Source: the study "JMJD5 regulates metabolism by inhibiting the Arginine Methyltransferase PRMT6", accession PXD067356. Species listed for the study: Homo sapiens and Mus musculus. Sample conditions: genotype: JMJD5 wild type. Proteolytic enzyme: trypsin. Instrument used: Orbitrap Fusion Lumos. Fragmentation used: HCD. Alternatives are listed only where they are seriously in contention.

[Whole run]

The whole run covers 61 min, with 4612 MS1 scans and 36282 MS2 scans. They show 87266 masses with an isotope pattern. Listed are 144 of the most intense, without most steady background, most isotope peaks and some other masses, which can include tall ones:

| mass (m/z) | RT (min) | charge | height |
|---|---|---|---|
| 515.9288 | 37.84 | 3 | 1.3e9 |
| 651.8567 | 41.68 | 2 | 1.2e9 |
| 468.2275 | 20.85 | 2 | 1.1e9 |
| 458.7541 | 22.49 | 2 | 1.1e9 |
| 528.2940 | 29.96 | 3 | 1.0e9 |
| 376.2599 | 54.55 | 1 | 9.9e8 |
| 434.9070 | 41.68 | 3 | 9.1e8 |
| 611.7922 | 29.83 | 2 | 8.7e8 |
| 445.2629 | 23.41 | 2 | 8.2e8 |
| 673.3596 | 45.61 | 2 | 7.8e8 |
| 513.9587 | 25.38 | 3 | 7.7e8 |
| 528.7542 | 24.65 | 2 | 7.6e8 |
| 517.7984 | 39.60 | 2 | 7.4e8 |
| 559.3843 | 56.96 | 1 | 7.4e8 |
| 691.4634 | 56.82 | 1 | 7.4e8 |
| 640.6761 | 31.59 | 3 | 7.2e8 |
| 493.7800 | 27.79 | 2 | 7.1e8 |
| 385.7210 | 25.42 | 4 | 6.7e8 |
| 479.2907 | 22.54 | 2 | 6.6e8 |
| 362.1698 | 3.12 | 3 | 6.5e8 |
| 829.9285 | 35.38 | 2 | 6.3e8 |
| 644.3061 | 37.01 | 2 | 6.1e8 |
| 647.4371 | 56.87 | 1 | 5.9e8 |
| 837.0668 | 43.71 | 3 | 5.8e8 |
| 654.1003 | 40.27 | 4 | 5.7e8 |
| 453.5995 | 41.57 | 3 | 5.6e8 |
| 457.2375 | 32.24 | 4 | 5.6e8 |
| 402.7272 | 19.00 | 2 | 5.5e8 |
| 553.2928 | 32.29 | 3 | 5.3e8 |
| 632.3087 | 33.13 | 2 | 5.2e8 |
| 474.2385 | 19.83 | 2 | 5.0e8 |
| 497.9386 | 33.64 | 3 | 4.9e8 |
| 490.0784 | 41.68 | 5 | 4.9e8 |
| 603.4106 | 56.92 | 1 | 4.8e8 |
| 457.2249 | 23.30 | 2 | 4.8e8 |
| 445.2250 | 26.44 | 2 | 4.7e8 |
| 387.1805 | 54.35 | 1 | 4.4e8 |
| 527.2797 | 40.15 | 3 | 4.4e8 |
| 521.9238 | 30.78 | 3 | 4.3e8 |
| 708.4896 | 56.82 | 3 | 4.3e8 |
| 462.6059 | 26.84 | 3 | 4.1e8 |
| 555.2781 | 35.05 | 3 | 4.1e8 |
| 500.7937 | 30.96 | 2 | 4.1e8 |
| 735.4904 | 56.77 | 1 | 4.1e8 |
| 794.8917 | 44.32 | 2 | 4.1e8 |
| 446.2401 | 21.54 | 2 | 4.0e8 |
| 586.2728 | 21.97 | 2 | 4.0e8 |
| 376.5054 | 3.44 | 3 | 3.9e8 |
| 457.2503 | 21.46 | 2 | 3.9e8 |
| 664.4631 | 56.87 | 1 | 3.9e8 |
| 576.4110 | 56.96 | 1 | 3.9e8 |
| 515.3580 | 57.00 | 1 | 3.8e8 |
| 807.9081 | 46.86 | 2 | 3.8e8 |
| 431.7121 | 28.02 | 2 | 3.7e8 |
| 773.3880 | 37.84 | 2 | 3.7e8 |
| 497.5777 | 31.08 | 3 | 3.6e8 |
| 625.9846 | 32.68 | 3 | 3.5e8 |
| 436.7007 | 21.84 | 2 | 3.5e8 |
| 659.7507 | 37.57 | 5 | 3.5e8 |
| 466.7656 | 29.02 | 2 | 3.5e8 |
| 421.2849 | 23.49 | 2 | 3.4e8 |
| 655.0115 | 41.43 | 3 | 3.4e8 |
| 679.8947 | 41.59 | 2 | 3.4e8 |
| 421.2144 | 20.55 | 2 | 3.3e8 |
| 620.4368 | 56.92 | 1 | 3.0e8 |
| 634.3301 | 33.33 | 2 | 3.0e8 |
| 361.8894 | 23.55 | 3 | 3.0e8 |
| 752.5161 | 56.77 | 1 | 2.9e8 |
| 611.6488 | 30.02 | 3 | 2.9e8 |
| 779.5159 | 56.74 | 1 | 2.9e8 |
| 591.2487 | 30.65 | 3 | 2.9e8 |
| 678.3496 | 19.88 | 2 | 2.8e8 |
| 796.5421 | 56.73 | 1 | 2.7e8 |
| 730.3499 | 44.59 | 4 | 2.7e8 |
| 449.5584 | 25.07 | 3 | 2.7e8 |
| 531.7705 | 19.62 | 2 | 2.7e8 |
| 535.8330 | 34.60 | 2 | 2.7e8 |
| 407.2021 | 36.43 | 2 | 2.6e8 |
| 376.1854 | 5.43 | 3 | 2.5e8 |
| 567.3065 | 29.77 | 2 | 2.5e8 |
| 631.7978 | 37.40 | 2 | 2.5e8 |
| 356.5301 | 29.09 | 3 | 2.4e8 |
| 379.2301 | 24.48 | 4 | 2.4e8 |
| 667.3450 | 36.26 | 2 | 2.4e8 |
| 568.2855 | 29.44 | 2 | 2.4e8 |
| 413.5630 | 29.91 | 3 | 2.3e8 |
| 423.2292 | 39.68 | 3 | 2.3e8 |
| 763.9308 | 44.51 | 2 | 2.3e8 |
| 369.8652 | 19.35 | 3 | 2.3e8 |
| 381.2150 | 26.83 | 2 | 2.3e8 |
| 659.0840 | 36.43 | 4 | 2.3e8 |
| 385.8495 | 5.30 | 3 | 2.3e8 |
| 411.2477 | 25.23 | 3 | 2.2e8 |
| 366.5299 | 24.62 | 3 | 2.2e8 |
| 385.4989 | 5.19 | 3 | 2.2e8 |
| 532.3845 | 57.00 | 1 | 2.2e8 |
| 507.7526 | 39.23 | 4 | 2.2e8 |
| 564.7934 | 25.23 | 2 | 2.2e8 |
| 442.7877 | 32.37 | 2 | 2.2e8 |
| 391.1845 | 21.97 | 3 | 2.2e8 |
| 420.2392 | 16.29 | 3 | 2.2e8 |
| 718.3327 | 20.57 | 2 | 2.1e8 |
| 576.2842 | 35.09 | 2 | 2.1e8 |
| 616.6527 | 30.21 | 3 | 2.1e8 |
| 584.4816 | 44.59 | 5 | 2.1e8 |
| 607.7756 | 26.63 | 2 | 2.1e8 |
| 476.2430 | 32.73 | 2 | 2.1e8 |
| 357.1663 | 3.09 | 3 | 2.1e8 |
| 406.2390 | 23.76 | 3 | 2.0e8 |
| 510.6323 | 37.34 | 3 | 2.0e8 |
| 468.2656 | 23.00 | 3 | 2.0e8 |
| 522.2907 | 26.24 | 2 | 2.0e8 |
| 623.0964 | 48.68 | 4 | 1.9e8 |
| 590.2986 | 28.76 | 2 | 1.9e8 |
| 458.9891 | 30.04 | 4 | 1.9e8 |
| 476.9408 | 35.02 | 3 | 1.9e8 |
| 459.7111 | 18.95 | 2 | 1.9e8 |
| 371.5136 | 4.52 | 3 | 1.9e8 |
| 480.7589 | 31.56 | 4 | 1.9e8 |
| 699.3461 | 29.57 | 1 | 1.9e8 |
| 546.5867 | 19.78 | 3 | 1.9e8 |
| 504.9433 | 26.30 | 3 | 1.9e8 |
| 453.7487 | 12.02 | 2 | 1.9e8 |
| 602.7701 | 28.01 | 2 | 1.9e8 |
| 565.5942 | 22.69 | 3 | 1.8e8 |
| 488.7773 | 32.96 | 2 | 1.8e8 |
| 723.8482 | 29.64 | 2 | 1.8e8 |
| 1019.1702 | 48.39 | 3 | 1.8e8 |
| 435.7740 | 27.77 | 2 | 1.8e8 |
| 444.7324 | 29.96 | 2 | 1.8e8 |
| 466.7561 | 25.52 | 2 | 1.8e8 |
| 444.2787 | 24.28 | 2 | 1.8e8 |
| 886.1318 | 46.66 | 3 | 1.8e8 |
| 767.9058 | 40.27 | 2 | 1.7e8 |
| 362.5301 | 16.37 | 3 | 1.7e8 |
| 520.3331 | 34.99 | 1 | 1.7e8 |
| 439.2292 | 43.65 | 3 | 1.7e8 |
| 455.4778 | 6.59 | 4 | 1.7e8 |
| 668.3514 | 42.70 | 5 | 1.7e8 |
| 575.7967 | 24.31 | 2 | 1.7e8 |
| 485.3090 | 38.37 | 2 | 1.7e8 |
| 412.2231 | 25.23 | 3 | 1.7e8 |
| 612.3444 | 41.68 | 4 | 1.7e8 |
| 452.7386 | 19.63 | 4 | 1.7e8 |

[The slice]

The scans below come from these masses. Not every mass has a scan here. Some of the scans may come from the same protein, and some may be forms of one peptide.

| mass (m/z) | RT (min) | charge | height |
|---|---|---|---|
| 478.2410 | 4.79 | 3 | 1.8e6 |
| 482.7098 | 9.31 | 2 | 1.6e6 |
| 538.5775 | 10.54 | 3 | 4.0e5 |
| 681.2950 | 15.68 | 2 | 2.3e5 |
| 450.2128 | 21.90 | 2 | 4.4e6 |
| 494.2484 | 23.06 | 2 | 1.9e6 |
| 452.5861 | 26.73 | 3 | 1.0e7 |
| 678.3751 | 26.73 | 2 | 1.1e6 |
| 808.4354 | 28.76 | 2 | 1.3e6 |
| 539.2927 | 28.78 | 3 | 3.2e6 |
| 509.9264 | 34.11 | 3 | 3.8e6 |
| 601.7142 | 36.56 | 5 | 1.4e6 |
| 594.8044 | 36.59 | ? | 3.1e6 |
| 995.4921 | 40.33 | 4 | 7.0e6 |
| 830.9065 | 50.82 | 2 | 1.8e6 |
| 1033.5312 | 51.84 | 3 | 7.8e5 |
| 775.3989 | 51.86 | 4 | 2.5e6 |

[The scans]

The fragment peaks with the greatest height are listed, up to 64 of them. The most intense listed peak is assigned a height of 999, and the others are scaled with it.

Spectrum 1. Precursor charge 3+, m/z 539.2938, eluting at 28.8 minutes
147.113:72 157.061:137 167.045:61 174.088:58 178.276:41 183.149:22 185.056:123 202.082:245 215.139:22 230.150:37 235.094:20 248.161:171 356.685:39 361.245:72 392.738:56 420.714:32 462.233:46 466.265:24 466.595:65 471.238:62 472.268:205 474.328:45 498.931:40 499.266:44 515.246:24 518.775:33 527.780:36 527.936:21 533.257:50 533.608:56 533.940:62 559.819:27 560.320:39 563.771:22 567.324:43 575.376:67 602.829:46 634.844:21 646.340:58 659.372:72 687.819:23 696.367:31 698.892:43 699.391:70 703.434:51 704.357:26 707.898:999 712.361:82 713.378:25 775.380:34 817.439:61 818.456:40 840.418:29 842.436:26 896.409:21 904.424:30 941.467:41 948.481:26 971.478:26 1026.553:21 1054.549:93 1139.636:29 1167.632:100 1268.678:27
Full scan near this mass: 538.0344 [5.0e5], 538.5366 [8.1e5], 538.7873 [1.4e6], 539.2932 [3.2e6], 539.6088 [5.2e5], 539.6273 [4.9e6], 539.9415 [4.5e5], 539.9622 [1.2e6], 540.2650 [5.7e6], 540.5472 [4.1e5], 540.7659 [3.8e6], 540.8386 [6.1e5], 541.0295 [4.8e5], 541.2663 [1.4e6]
Peptide: SNPLRTEDQTLITK 0.99
Protein: Cleavage stimulation factor subunit 3 (CSTF3, Q12996)
Labelled peaks: y1 at 147.113, a2 at 174.088, b2-17 at 185.056, b2 at 202.082, int TL at 215.139, y2-18 at 230.150, y2 at 248.161, y3 at 361.245, y12(3+) at 472.268, y4 at 474.328, y5 at 575.376, y10(2+) at 602.829, y11(2+) at 659.372, y12-18(2+) at 698.892, y12-17(2+) at 699.391, y6 at 703.434, y12(2+) at 707.898, int PLRTED at 712.361, y7 at 818.456, b8-17 at 896.409

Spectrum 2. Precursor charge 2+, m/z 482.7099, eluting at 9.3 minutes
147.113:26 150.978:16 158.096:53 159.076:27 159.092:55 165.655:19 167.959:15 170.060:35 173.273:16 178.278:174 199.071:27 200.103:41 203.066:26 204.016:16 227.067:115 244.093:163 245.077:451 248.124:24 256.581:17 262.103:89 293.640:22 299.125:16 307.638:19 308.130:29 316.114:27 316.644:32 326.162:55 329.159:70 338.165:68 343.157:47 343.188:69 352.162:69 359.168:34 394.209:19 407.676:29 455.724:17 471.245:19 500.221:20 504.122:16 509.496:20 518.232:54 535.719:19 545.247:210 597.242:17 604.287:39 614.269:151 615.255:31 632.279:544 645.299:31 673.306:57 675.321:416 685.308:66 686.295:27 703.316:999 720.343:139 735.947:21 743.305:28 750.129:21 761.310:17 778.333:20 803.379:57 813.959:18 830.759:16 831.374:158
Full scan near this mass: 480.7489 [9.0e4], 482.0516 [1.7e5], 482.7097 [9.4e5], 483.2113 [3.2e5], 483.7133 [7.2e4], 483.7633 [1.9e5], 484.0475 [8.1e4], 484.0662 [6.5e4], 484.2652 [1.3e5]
Peptide: WRSDSAQD 0.99
Protein: Autophagy-related protein 2 homolog A (ATG2A, Q2TAZ0)
Labelled peaks: int SA at 159.076, imm W at 159.092, int AQ at 200.103, int SD at 203.066, y2-18 at 244.093, y2-17 at 245.077, y2 at 262.103, b5-18(2+) at 307.638, b5-17(2+) at 308.130, y3-17 at 316.114, b5(2+) at 316.644, b2-17 at 326.162, b6-18(2+) at 343.157, b2 at 343.188, b6(2+) at 352.162, int RSD at 359.168, b7-17(2+) at 407.676, b4 at 545.247, a5 at 604.287, b5-18 at 614.269, b5-17 at 615.255, b5 at 632.279, a6 at 675.321, b6-18 at 685.308, b6-17 at 686.295, b6 at 703.316, y7-17 at 761.310, y7 at 778.333, a7 at 803.379, b7 at 831.374

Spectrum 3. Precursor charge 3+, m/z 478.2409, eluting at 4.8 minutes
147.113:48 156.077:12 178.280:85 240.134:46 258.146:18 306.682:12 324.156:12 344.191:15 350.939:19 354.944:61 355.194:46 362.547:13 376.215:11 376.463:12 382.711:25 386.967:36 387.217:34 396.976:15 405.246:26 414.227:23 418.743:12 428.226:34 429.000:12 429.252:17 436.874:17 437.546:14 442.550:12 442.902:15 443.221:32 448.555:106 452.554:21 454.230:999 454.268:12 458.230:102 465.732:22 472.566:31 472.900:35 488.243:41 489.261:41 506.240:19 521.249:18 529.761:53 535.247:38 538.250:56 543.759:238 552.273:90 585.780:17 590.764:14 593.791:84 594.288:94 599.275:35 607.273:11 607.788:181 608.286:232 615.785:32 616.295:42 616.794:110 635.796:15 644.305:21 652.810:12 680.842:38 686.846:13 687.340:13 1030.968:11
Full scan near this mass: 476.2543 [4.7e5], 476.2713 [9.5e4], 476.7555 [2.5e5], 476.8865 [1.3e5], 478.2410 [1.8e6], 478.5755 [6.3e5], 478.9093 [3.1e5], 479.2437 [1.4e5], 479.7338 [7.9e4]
Peptide: no reliable match

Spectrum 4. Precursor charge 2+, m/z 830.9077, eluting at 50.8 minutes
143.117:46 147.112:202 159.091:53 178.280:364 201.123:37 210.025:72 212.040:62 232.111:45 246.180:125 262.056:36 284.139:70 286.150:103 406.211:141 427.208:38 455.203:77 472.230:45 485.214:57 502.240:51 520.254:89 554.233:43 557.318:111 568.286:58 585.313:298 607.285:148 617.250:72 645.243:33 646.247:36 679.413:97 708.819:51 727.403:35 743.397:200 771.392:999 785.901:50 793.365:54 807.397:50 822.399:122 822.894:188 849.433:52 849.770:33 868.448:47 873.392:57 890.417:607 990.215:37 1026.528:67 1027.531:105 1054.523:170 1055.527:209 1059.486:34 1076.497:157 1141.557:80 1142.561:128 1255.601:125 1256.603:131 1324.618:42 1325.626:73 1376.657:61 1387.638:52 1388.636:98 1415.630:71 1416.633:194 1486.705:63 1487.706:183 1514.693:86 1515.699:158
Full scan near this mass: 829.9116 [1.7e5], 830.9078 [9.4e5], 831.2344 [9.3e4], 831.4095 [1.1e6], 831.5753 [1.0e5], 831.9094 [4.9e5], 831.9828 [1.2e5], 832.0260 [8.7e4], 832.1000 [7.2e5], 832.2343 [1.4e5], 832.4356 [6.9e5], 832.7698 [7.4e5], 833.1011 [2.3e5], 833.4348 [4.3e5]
Peptide: (+42.01)-SRWLWPWSNC(+57.02)VK 0.99
Protein: Autophagy-related protein 2 homolog A (ATG2A, Q2TAZ0)
Labelled peaks: y1 at 147.112, imm W at 159.091, y2 at 246.180, int WP at 284.139, b2 at 286.150, y3 at 406.211, b3-17 at 455.203, b3 at 472.230, int PWSN at 485.214, y4-18 at 502.240, y4 at 520.254, a4 at 557.318, b4-17 at 568.286, b4 at 585.313, y5 at 607.285, int PWSNC(+57.02) at 645.243, a5 at 743.397, b5 at 771.392, y6 at 793.365, precursor-17(2+) at 822.399, precursor-17(2+) M+1 at 822.894, b6 at 868.448, y7-17 at 873.392, y7 at 890.417, a7 at 1026.528, b7 at 1054.523, b7 M+1 at 1055.527, y8 at 1076.497, b8 at 1141.557, b9 at 1255.601, b9 M+1 at 1256.603, a10 at 1387.638, b10 at 1415.630, a11 at 1486.705, b11 at 1514.693

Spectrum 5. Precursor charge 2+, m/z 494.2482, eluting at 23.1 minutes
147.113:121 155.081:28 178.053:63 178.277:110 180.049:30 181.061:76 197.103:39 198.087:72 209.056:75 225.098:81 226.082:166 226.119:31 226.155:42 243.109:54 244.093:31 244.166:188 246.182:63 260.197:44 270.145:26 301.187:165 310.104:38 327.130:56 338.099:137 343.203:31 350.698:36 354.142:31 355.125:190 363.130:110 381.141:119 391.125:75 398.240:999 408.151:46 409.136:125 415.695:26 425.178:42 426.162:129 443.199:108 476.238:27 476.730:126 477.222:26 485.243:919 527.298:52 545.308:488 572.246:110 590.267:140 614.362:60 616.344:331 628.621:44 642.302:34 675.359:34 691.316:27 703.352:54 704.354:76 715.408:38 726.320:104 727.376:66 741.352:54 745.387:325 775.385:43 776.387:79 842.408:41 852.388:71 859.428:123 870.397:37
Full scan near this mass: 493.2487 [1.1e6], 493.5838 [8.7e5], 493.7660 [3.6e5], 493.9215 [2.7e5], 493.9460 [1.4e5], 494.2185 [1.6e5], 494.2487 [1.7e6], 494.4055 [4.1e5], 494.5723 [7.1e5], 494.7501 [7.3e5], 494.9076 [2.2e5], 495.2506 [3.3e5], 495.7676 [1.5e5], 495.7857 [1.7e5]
Peptide: QNEAFPGPK 0.99
Protein: Autophagy-related protein 2 homolog A (ATG2A, Q2TAZ0)
Labelled peaks: y1 at 147.113, int PG at 155.081, b2-18 at 225.098, b2-17 at 226.082, y2-18 at 226.155, b2 at 243.109, int NE at 244.093, y2 at 244.166, y3 at 301.187, b3-18 at 354.142, b3-17 at 355.125, y4 at 398.240, b4-18 at 425.178, b4-17 at 426.162, precursor-18(2+) at 485.243, y5 at 545.308, b5-18 at 572.246, y6 at 616.344, b7-18 at 726.320, y7-18 at 727.376, y7 at 745.387, y8-17 at 842.408, y8 at 859.428

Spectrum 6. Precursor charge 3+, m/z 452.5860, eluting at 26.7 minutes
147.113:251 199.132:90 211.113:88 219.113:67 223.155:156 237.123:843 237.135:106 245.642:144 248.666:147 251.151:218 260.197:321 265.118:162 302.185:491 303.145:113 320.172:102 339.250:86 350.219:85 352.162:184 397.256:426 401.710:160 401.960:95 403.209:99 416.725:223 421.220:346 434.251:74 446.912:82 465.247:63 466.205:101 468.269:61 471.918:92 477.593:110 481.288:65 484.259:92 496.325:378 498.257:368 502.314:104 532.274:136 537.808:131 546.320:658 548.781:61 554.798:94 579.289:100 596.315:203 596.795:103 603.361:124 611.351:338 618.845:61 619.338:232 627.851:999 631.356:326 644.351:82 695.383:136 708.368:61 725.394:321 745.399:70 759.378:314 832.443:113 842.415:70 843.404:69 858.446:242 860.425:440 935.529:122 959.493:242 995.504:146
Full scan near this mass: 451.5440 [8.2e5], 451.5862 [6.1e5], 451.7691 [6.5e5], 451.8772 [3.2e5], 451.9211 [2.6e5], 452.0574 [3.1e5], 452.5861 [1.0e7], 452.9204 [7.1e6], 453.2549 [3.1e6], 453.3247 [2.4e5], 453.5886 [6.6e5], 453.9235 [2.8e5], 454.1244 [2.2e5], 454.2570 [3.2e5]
Peptide: TYRPLNDVHIK 0.99
Protein: Peptidyl-prolyl cis-trans isomerase-like 3 (PPIL3, Q9H2H8)
Labelled peaks: y1 at 147.113, y3(2+) at 199.132, b3(2+) at 211.113, int HI-28 at 223.155, a2 at 237.123, int VH at 237.135, y4(2+) at 248.666, int HI at 251.151, y2 at 260.197, b2 at 265.118, int YR at 320.172, int VHI at 350.219, int DVH at 352.162, y3 at 397.256, b3-18 at 403.209, b3 at 421.220, precursor-17(3+) at 446.912, int DVHI at 465.247, int NDVH at 466.205, y8(2+) at 468.269, int RPLN at 481.288, y4 at 496.325, y9-17(2+) at 537.808, y9(2+) at 546.320, b9(2+) at 548.781, b10-18(2+) at 596.315, a5 at 603.361, y5 at 611.351, y10-18(2+) at 618.845, y10-17(2+) at 619.338, y10(2+) at 627.851, b5 at 631.356, y6-17 at 708.368, y6 at 725.394, b6 at 745.399, b7-18 at 842.415, b7-17 at 843.404, b7 at 860.425, y8 at 935.529, b8 at 959.493

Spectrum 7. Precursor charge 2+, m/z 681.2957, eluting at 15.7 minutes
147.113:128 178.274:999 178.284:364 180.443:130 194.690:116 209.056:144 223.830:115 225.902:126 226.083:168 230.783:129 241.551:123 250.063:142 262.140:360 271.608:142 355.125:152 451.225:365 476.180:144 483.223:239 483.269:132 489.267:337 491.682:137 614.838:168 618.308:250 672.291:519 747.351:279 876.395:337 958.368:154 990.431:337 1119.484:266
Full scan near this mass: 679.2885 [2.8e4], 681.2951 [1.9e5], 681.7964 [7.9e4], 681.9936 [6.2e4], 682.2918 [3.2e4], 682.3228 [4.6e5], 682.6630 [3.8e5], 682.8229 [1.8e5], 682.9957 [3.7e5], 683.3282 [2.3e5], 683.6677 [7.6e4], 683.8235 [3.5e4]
Peptide: QNENEEENLDK 0.99
Protein: ATP-dependent RNA helicase DDX24 (DDX24, Q9GZR7)
Labelled peaks: y1 at 147.113, b2-17 at 226.083, y2 at 262.140, b3-17 at 355.125, y4 at 489.267, y5 at 618.308, precursor-18(2+) at 672.291, y6 at 747.351, y7 at 876.395, y8 at 990.431, y9 at 1119.484

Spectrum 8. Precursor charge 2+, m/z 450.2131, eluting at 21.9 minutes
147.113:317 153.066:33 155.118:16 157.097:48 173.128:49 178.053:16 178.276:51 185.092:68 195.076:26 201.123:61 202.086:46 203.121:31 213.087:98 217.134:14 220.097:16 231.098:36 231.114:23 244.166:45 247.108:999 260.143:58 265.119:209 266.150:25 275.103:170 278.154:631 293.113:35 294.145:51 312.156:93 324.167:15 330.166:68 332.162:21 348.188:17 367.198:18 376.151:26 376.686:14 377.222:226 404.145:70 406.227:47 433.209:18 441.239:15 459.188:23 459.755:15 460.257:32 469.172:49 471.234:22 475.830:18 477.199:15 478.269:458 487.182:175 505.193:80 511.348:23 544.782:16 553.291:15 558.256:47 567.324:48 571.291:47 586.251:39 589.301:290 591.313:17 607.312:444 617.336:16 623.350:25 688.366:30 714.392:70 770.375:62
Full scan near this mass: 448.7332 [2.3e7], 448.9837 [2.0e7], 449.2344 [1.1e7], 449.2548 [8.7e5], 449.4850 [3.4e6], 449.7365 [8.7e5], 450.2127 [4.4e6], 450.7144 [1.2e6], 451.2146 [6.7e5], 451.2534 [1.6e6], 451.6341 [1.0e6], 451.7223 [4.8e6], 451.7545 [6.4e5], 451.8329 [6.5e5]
Peptide: EYETVMK 0.99
Protein: Cleavage stimulation factor subunit 3 (CSTF3, Q12996)
Labelled peaks: y1 at 147.113, int TV-28 at 173.128, int TV at 201.123, int VM-28 at 203.121, int ET-18 at 213.087, int ET at 231.098, int VM at 231.114, y2-18 at 260.143, a2 at 265.119, b2-18 at 275.103, y2 at 278.154, b2 at 293.113, int ETV-18 at 312.156, int ETV at 330.166, int TVM at 332.162, y6-18(2+) at 376.686, y3 at 377.222, b3-18 at 404.145, y4-18 at 460.257, y4 at 478.269, b4-18 at 505.193, y5-18 at 589.301, y5 at 607.312, y6 at 770.375

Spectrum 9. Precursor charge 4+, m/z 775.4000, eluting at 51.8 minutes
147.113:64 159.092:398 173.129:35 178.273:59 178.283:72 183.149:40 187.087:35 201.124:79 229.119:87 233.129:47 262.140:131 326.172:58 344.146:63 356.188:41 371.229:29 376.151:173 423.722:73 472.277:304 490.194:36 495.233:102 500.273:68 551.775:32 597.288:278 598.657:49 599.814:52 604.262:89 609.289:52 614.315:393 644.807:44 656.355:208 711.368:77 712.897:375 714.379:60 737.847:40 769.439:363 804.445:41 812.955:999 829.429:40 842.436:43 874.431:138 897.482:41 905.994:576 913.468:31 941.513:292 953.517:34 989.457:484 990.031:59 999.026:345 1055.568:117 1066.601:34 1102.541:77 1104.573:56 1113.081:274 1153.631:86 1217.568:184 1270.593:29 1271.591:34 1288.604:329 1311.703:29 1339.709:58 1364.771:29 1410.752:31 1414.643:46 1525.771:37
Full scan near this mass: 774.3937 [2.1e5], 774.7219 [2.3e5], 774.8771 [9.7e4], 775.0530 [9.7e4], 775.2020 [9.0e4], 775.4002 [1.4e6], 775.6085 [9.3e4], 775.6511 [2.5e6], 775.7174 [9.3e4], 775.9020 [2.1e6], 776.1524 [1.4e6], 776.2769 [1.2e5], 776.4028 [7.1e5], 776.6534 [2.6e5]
Peptide: KLEENPYDLDAWSILIREAQNQPIDK 0.99
Protein: Cleavage stimulation factor subunit 3 (CSTF3, Q12996)
Labelled peaks: y1 at 147.113, imm W at 159.092, int SI-28 at 173.129, int SI at 201.124, int DL at 229.119, y2 at 262.140, int PID at 326.172, int DLD at 344.146, b6(2+) at 356.188, b3 at 371.229, int PYD at 376.151, y4 at 472.277, int NPYD at 490.194, b8(2+) at 495.233, b4 at 500.273, b9(2+) at 551.775, b5-17 at 597.288, y10(2+) at 599.814, int PYDLD at 604.262, b10(2+) at 609.289, b5 at 614.315, b11(2+) at 644.807, y11(2+) at 656.355, b6 at 711.368, y12(2+) at 712.897, y6 at 714.379, b12(2+) at 737.847, y13(2+) at 769.439, y14-17(2+) at 804.445, y14(2+) at 812.955, y7 at 842.436, b7 at 874.431, y15-17(2+) at 897.482, y15(2+) at 905.994, y8 at 913.468, y16(2+) at 941.513, b8 at 989.457, y17(2+) at 999.026, y18(2+) at 1055.568, b9 at 1102.541, y19-17(2+) at 1104.573, y19(2+) at 1113.081, b10 at 1217.568, b11-18 at 1270.593, b11-17 at 1271.591, b11 at 1288.604, y11 at 1311.703

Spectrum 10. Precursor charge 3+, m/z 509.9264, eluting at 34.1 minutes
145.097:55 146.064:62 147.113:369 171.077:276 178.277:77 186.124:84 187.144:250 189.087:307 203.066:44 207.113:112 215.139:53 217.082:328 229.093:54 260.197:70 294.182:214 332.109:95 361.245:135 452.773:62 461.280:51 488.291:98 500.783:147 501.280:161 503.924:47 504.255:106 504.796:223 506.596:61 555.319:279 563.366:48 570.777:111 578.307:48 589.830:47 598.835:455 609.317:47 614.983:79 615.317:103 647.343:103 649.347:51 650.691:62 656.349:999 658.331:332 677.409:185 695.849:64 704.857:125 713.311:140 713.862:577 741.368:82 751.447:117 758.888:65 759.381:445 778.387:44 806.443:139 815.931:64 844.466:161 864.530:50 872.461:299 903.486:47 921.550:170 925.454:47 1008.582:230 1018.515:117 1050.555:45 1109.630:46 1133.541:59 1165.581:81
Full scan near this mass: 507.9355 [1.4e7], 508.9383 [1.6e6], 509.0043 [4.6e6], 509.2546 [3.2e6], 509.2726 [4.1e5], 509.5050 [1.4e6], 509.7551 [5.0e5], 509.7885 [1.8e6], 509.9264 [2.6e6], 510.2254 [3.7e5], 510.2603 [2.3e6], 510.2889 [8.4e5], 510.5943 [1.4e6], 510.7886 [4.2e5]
Peptide: TDDSTSGLTRSIFK 0.99
Protein: Claspin (CLSPN, Q9HAW4)
Labelled peaks: y1 at 147.113, int LT-28 at 187.144, a2 at 189.087, int DS at 203.066, int LT at 215.139, b2 at 217.082, y2 at 294.182, b3 at 332.109, y8(2+) at 461.280, precursor-18(3+) at 503.924, precursor-17(3+) at 504.255, y9(2+) at 504.796, y10(2+) at 555.319, y11-18(2+) at 589.830, y11(2+) at 598.835, y12-18(2+) at 647.343, y12(2+) at 656.349, y13-18(2+) at 704.857, y13(2+) at 713.862, y6 at 751.447, y7 at 864.530, y8 at 921.550, y9 at 1008.582, y10 at 1109.630

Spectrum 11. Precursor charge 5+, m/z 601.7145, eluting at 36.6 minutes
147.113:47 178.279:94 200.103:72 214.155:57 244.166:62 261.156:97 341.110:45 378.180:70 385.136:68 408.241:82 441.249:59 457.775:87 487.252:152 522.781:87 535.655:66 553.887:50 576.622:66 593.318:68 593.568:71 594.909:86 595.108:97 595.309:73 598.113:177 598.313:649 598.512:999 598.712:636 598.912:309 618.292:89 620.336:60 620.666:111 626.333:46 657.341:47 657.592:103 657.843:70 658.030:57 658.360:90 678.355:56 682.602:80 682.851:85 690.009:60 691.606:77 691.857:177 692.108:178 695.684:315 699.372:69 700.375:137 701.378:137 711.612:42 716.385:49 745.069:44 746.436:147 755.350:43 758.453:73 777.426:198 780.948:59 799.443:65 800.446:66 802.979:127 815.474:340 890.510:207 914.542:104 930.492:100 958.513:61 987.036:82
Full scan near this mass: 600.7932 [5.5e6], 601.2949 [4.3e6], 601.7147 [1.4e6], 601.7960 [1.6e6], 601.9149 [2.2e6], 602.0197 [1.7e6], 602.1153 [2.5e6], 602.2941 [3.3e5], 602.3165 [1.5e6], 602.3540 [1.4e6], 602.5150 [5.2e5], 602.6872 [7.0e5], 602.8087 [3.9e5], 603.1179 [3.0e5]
Peptide: QLHSETQRLIRESALNLPYHMPENK 0.90
Protein: Claspin (CLSPN, Q9HAW4)
Labelled peaks: y1 at 147.113, a2 at 214.155, y2 at 261.156, y6(2+) at 378.180, y4 at 487.252, precursor-18(5+) at 598.113, precursor-17(5+) at 598.313, precursor-17(5+) M+1 at 598.512, precursor-17(5+) M+2 at 598.712, precursor-17(5+) M+3 at 598.912, y5 at 618.292, b16(3+) at 626.333, y6 at 755.350, b16-17(2+) at 930.492, b17-17(2+) at 987.036
Probably mixed in: AQIHDLVLVGGSTRIPK, 3+, precursor 602.02. Ions: b2 at 200.103, y2 at 244.166, b6 at 678.355, y7 at 758.453, b7 at 777.426, y8 at 815.474, b8 at 890.510, y9 at 914.542

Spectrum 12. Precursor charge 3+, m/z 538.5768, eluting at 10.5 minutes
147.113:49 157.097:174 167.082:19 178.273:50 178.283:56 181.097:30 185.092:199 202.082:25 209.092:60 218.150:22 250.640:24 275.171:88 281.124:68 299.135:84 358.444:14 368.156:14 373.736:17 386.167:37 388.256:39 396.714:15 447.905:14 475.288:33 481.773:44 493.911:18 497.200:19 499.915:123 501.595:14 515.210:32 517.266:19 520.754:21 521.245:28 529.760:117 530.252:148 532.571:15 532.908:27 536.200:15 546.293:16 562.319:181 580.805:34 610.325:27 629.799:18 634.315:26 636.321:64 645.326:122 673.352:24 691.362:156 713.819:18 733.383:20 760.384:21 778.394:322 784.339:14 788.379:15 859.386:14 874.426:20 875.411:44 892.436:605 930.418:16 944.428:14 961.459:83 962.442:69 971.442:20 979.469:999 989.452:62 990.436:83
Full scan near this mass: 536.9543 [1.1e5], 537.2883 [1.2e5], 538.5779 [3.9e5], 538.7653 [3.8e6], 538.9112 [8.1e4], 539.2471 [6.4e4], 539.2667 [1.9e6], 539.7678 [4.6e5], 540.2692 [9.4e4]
Peptide: no peptide assigned

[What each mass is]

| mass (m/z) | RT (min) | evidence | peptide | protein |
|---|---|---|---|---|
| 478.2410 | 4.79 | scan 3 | not assigned | - |
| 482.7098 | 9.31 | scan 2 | WRSDSAQD | ATG2A |
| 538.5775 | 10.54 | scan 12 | not assigned | - |
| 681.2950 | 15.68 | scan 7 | QNENEEENLDK | DDX24 |
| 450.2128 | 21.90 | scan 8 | EYETVMK | CSTF3 |
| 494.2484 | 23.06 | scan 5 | QNEAFPGPK | ATG2A |
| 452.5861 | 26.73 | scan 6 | TYRPLNDVHIK | PPIL3 |
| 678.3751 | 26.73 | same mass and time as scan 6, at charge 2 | TYRPLNDVHIK | PPIL3 |
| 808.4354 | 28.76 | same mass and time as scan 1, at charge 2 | SNPLRTEDQTLITK | CSTF3 |
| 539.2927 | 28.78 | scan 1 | SNPLRTEDQTLITK | CSTF3 |
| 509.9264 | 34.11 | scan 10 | TDDSTSGLTRSIFK | CLSPN |
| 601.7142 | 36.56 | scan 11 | QLHSETQRLIRESALNLPYHMPENK | CLSPN |
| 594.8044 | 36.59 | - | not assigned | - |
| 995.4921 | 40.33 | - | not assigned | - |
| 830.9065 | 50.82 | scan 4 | (+42.01)-SRWLWPWSNC(+57.02)VK | ATG2A |
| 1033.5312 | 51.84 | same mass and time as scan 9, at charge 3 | KLEENPYDLDAWSILIREAQNQPIDK | CSTF3 |
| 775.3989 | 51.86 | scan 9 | KLEENPYDLDAWSILIREAQNQPIDK | CSTF3 |

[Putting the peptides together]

- Scans 1, 8 and 9: 3 peptides of Cleavage stimulation factor subunit 3 (CSTF3, Q12996). These scans cover residues 24-49, 222-228 and 261-274 of its 717 residues.
- Scans 2, 4 and 5: 3 peptides of Autophagy-related protein 2 homolog A (ATG2A, Q2TAZ0). These scans cover residues 2-13, 267-275 and 1931-1938 of its 1938 residues.
- Scans 10 and 11: 2 peptides of Claspin (CLSPN, Q9HAW4). These scans cover residues 288-312 and 1322-1335 of its 1339 residues.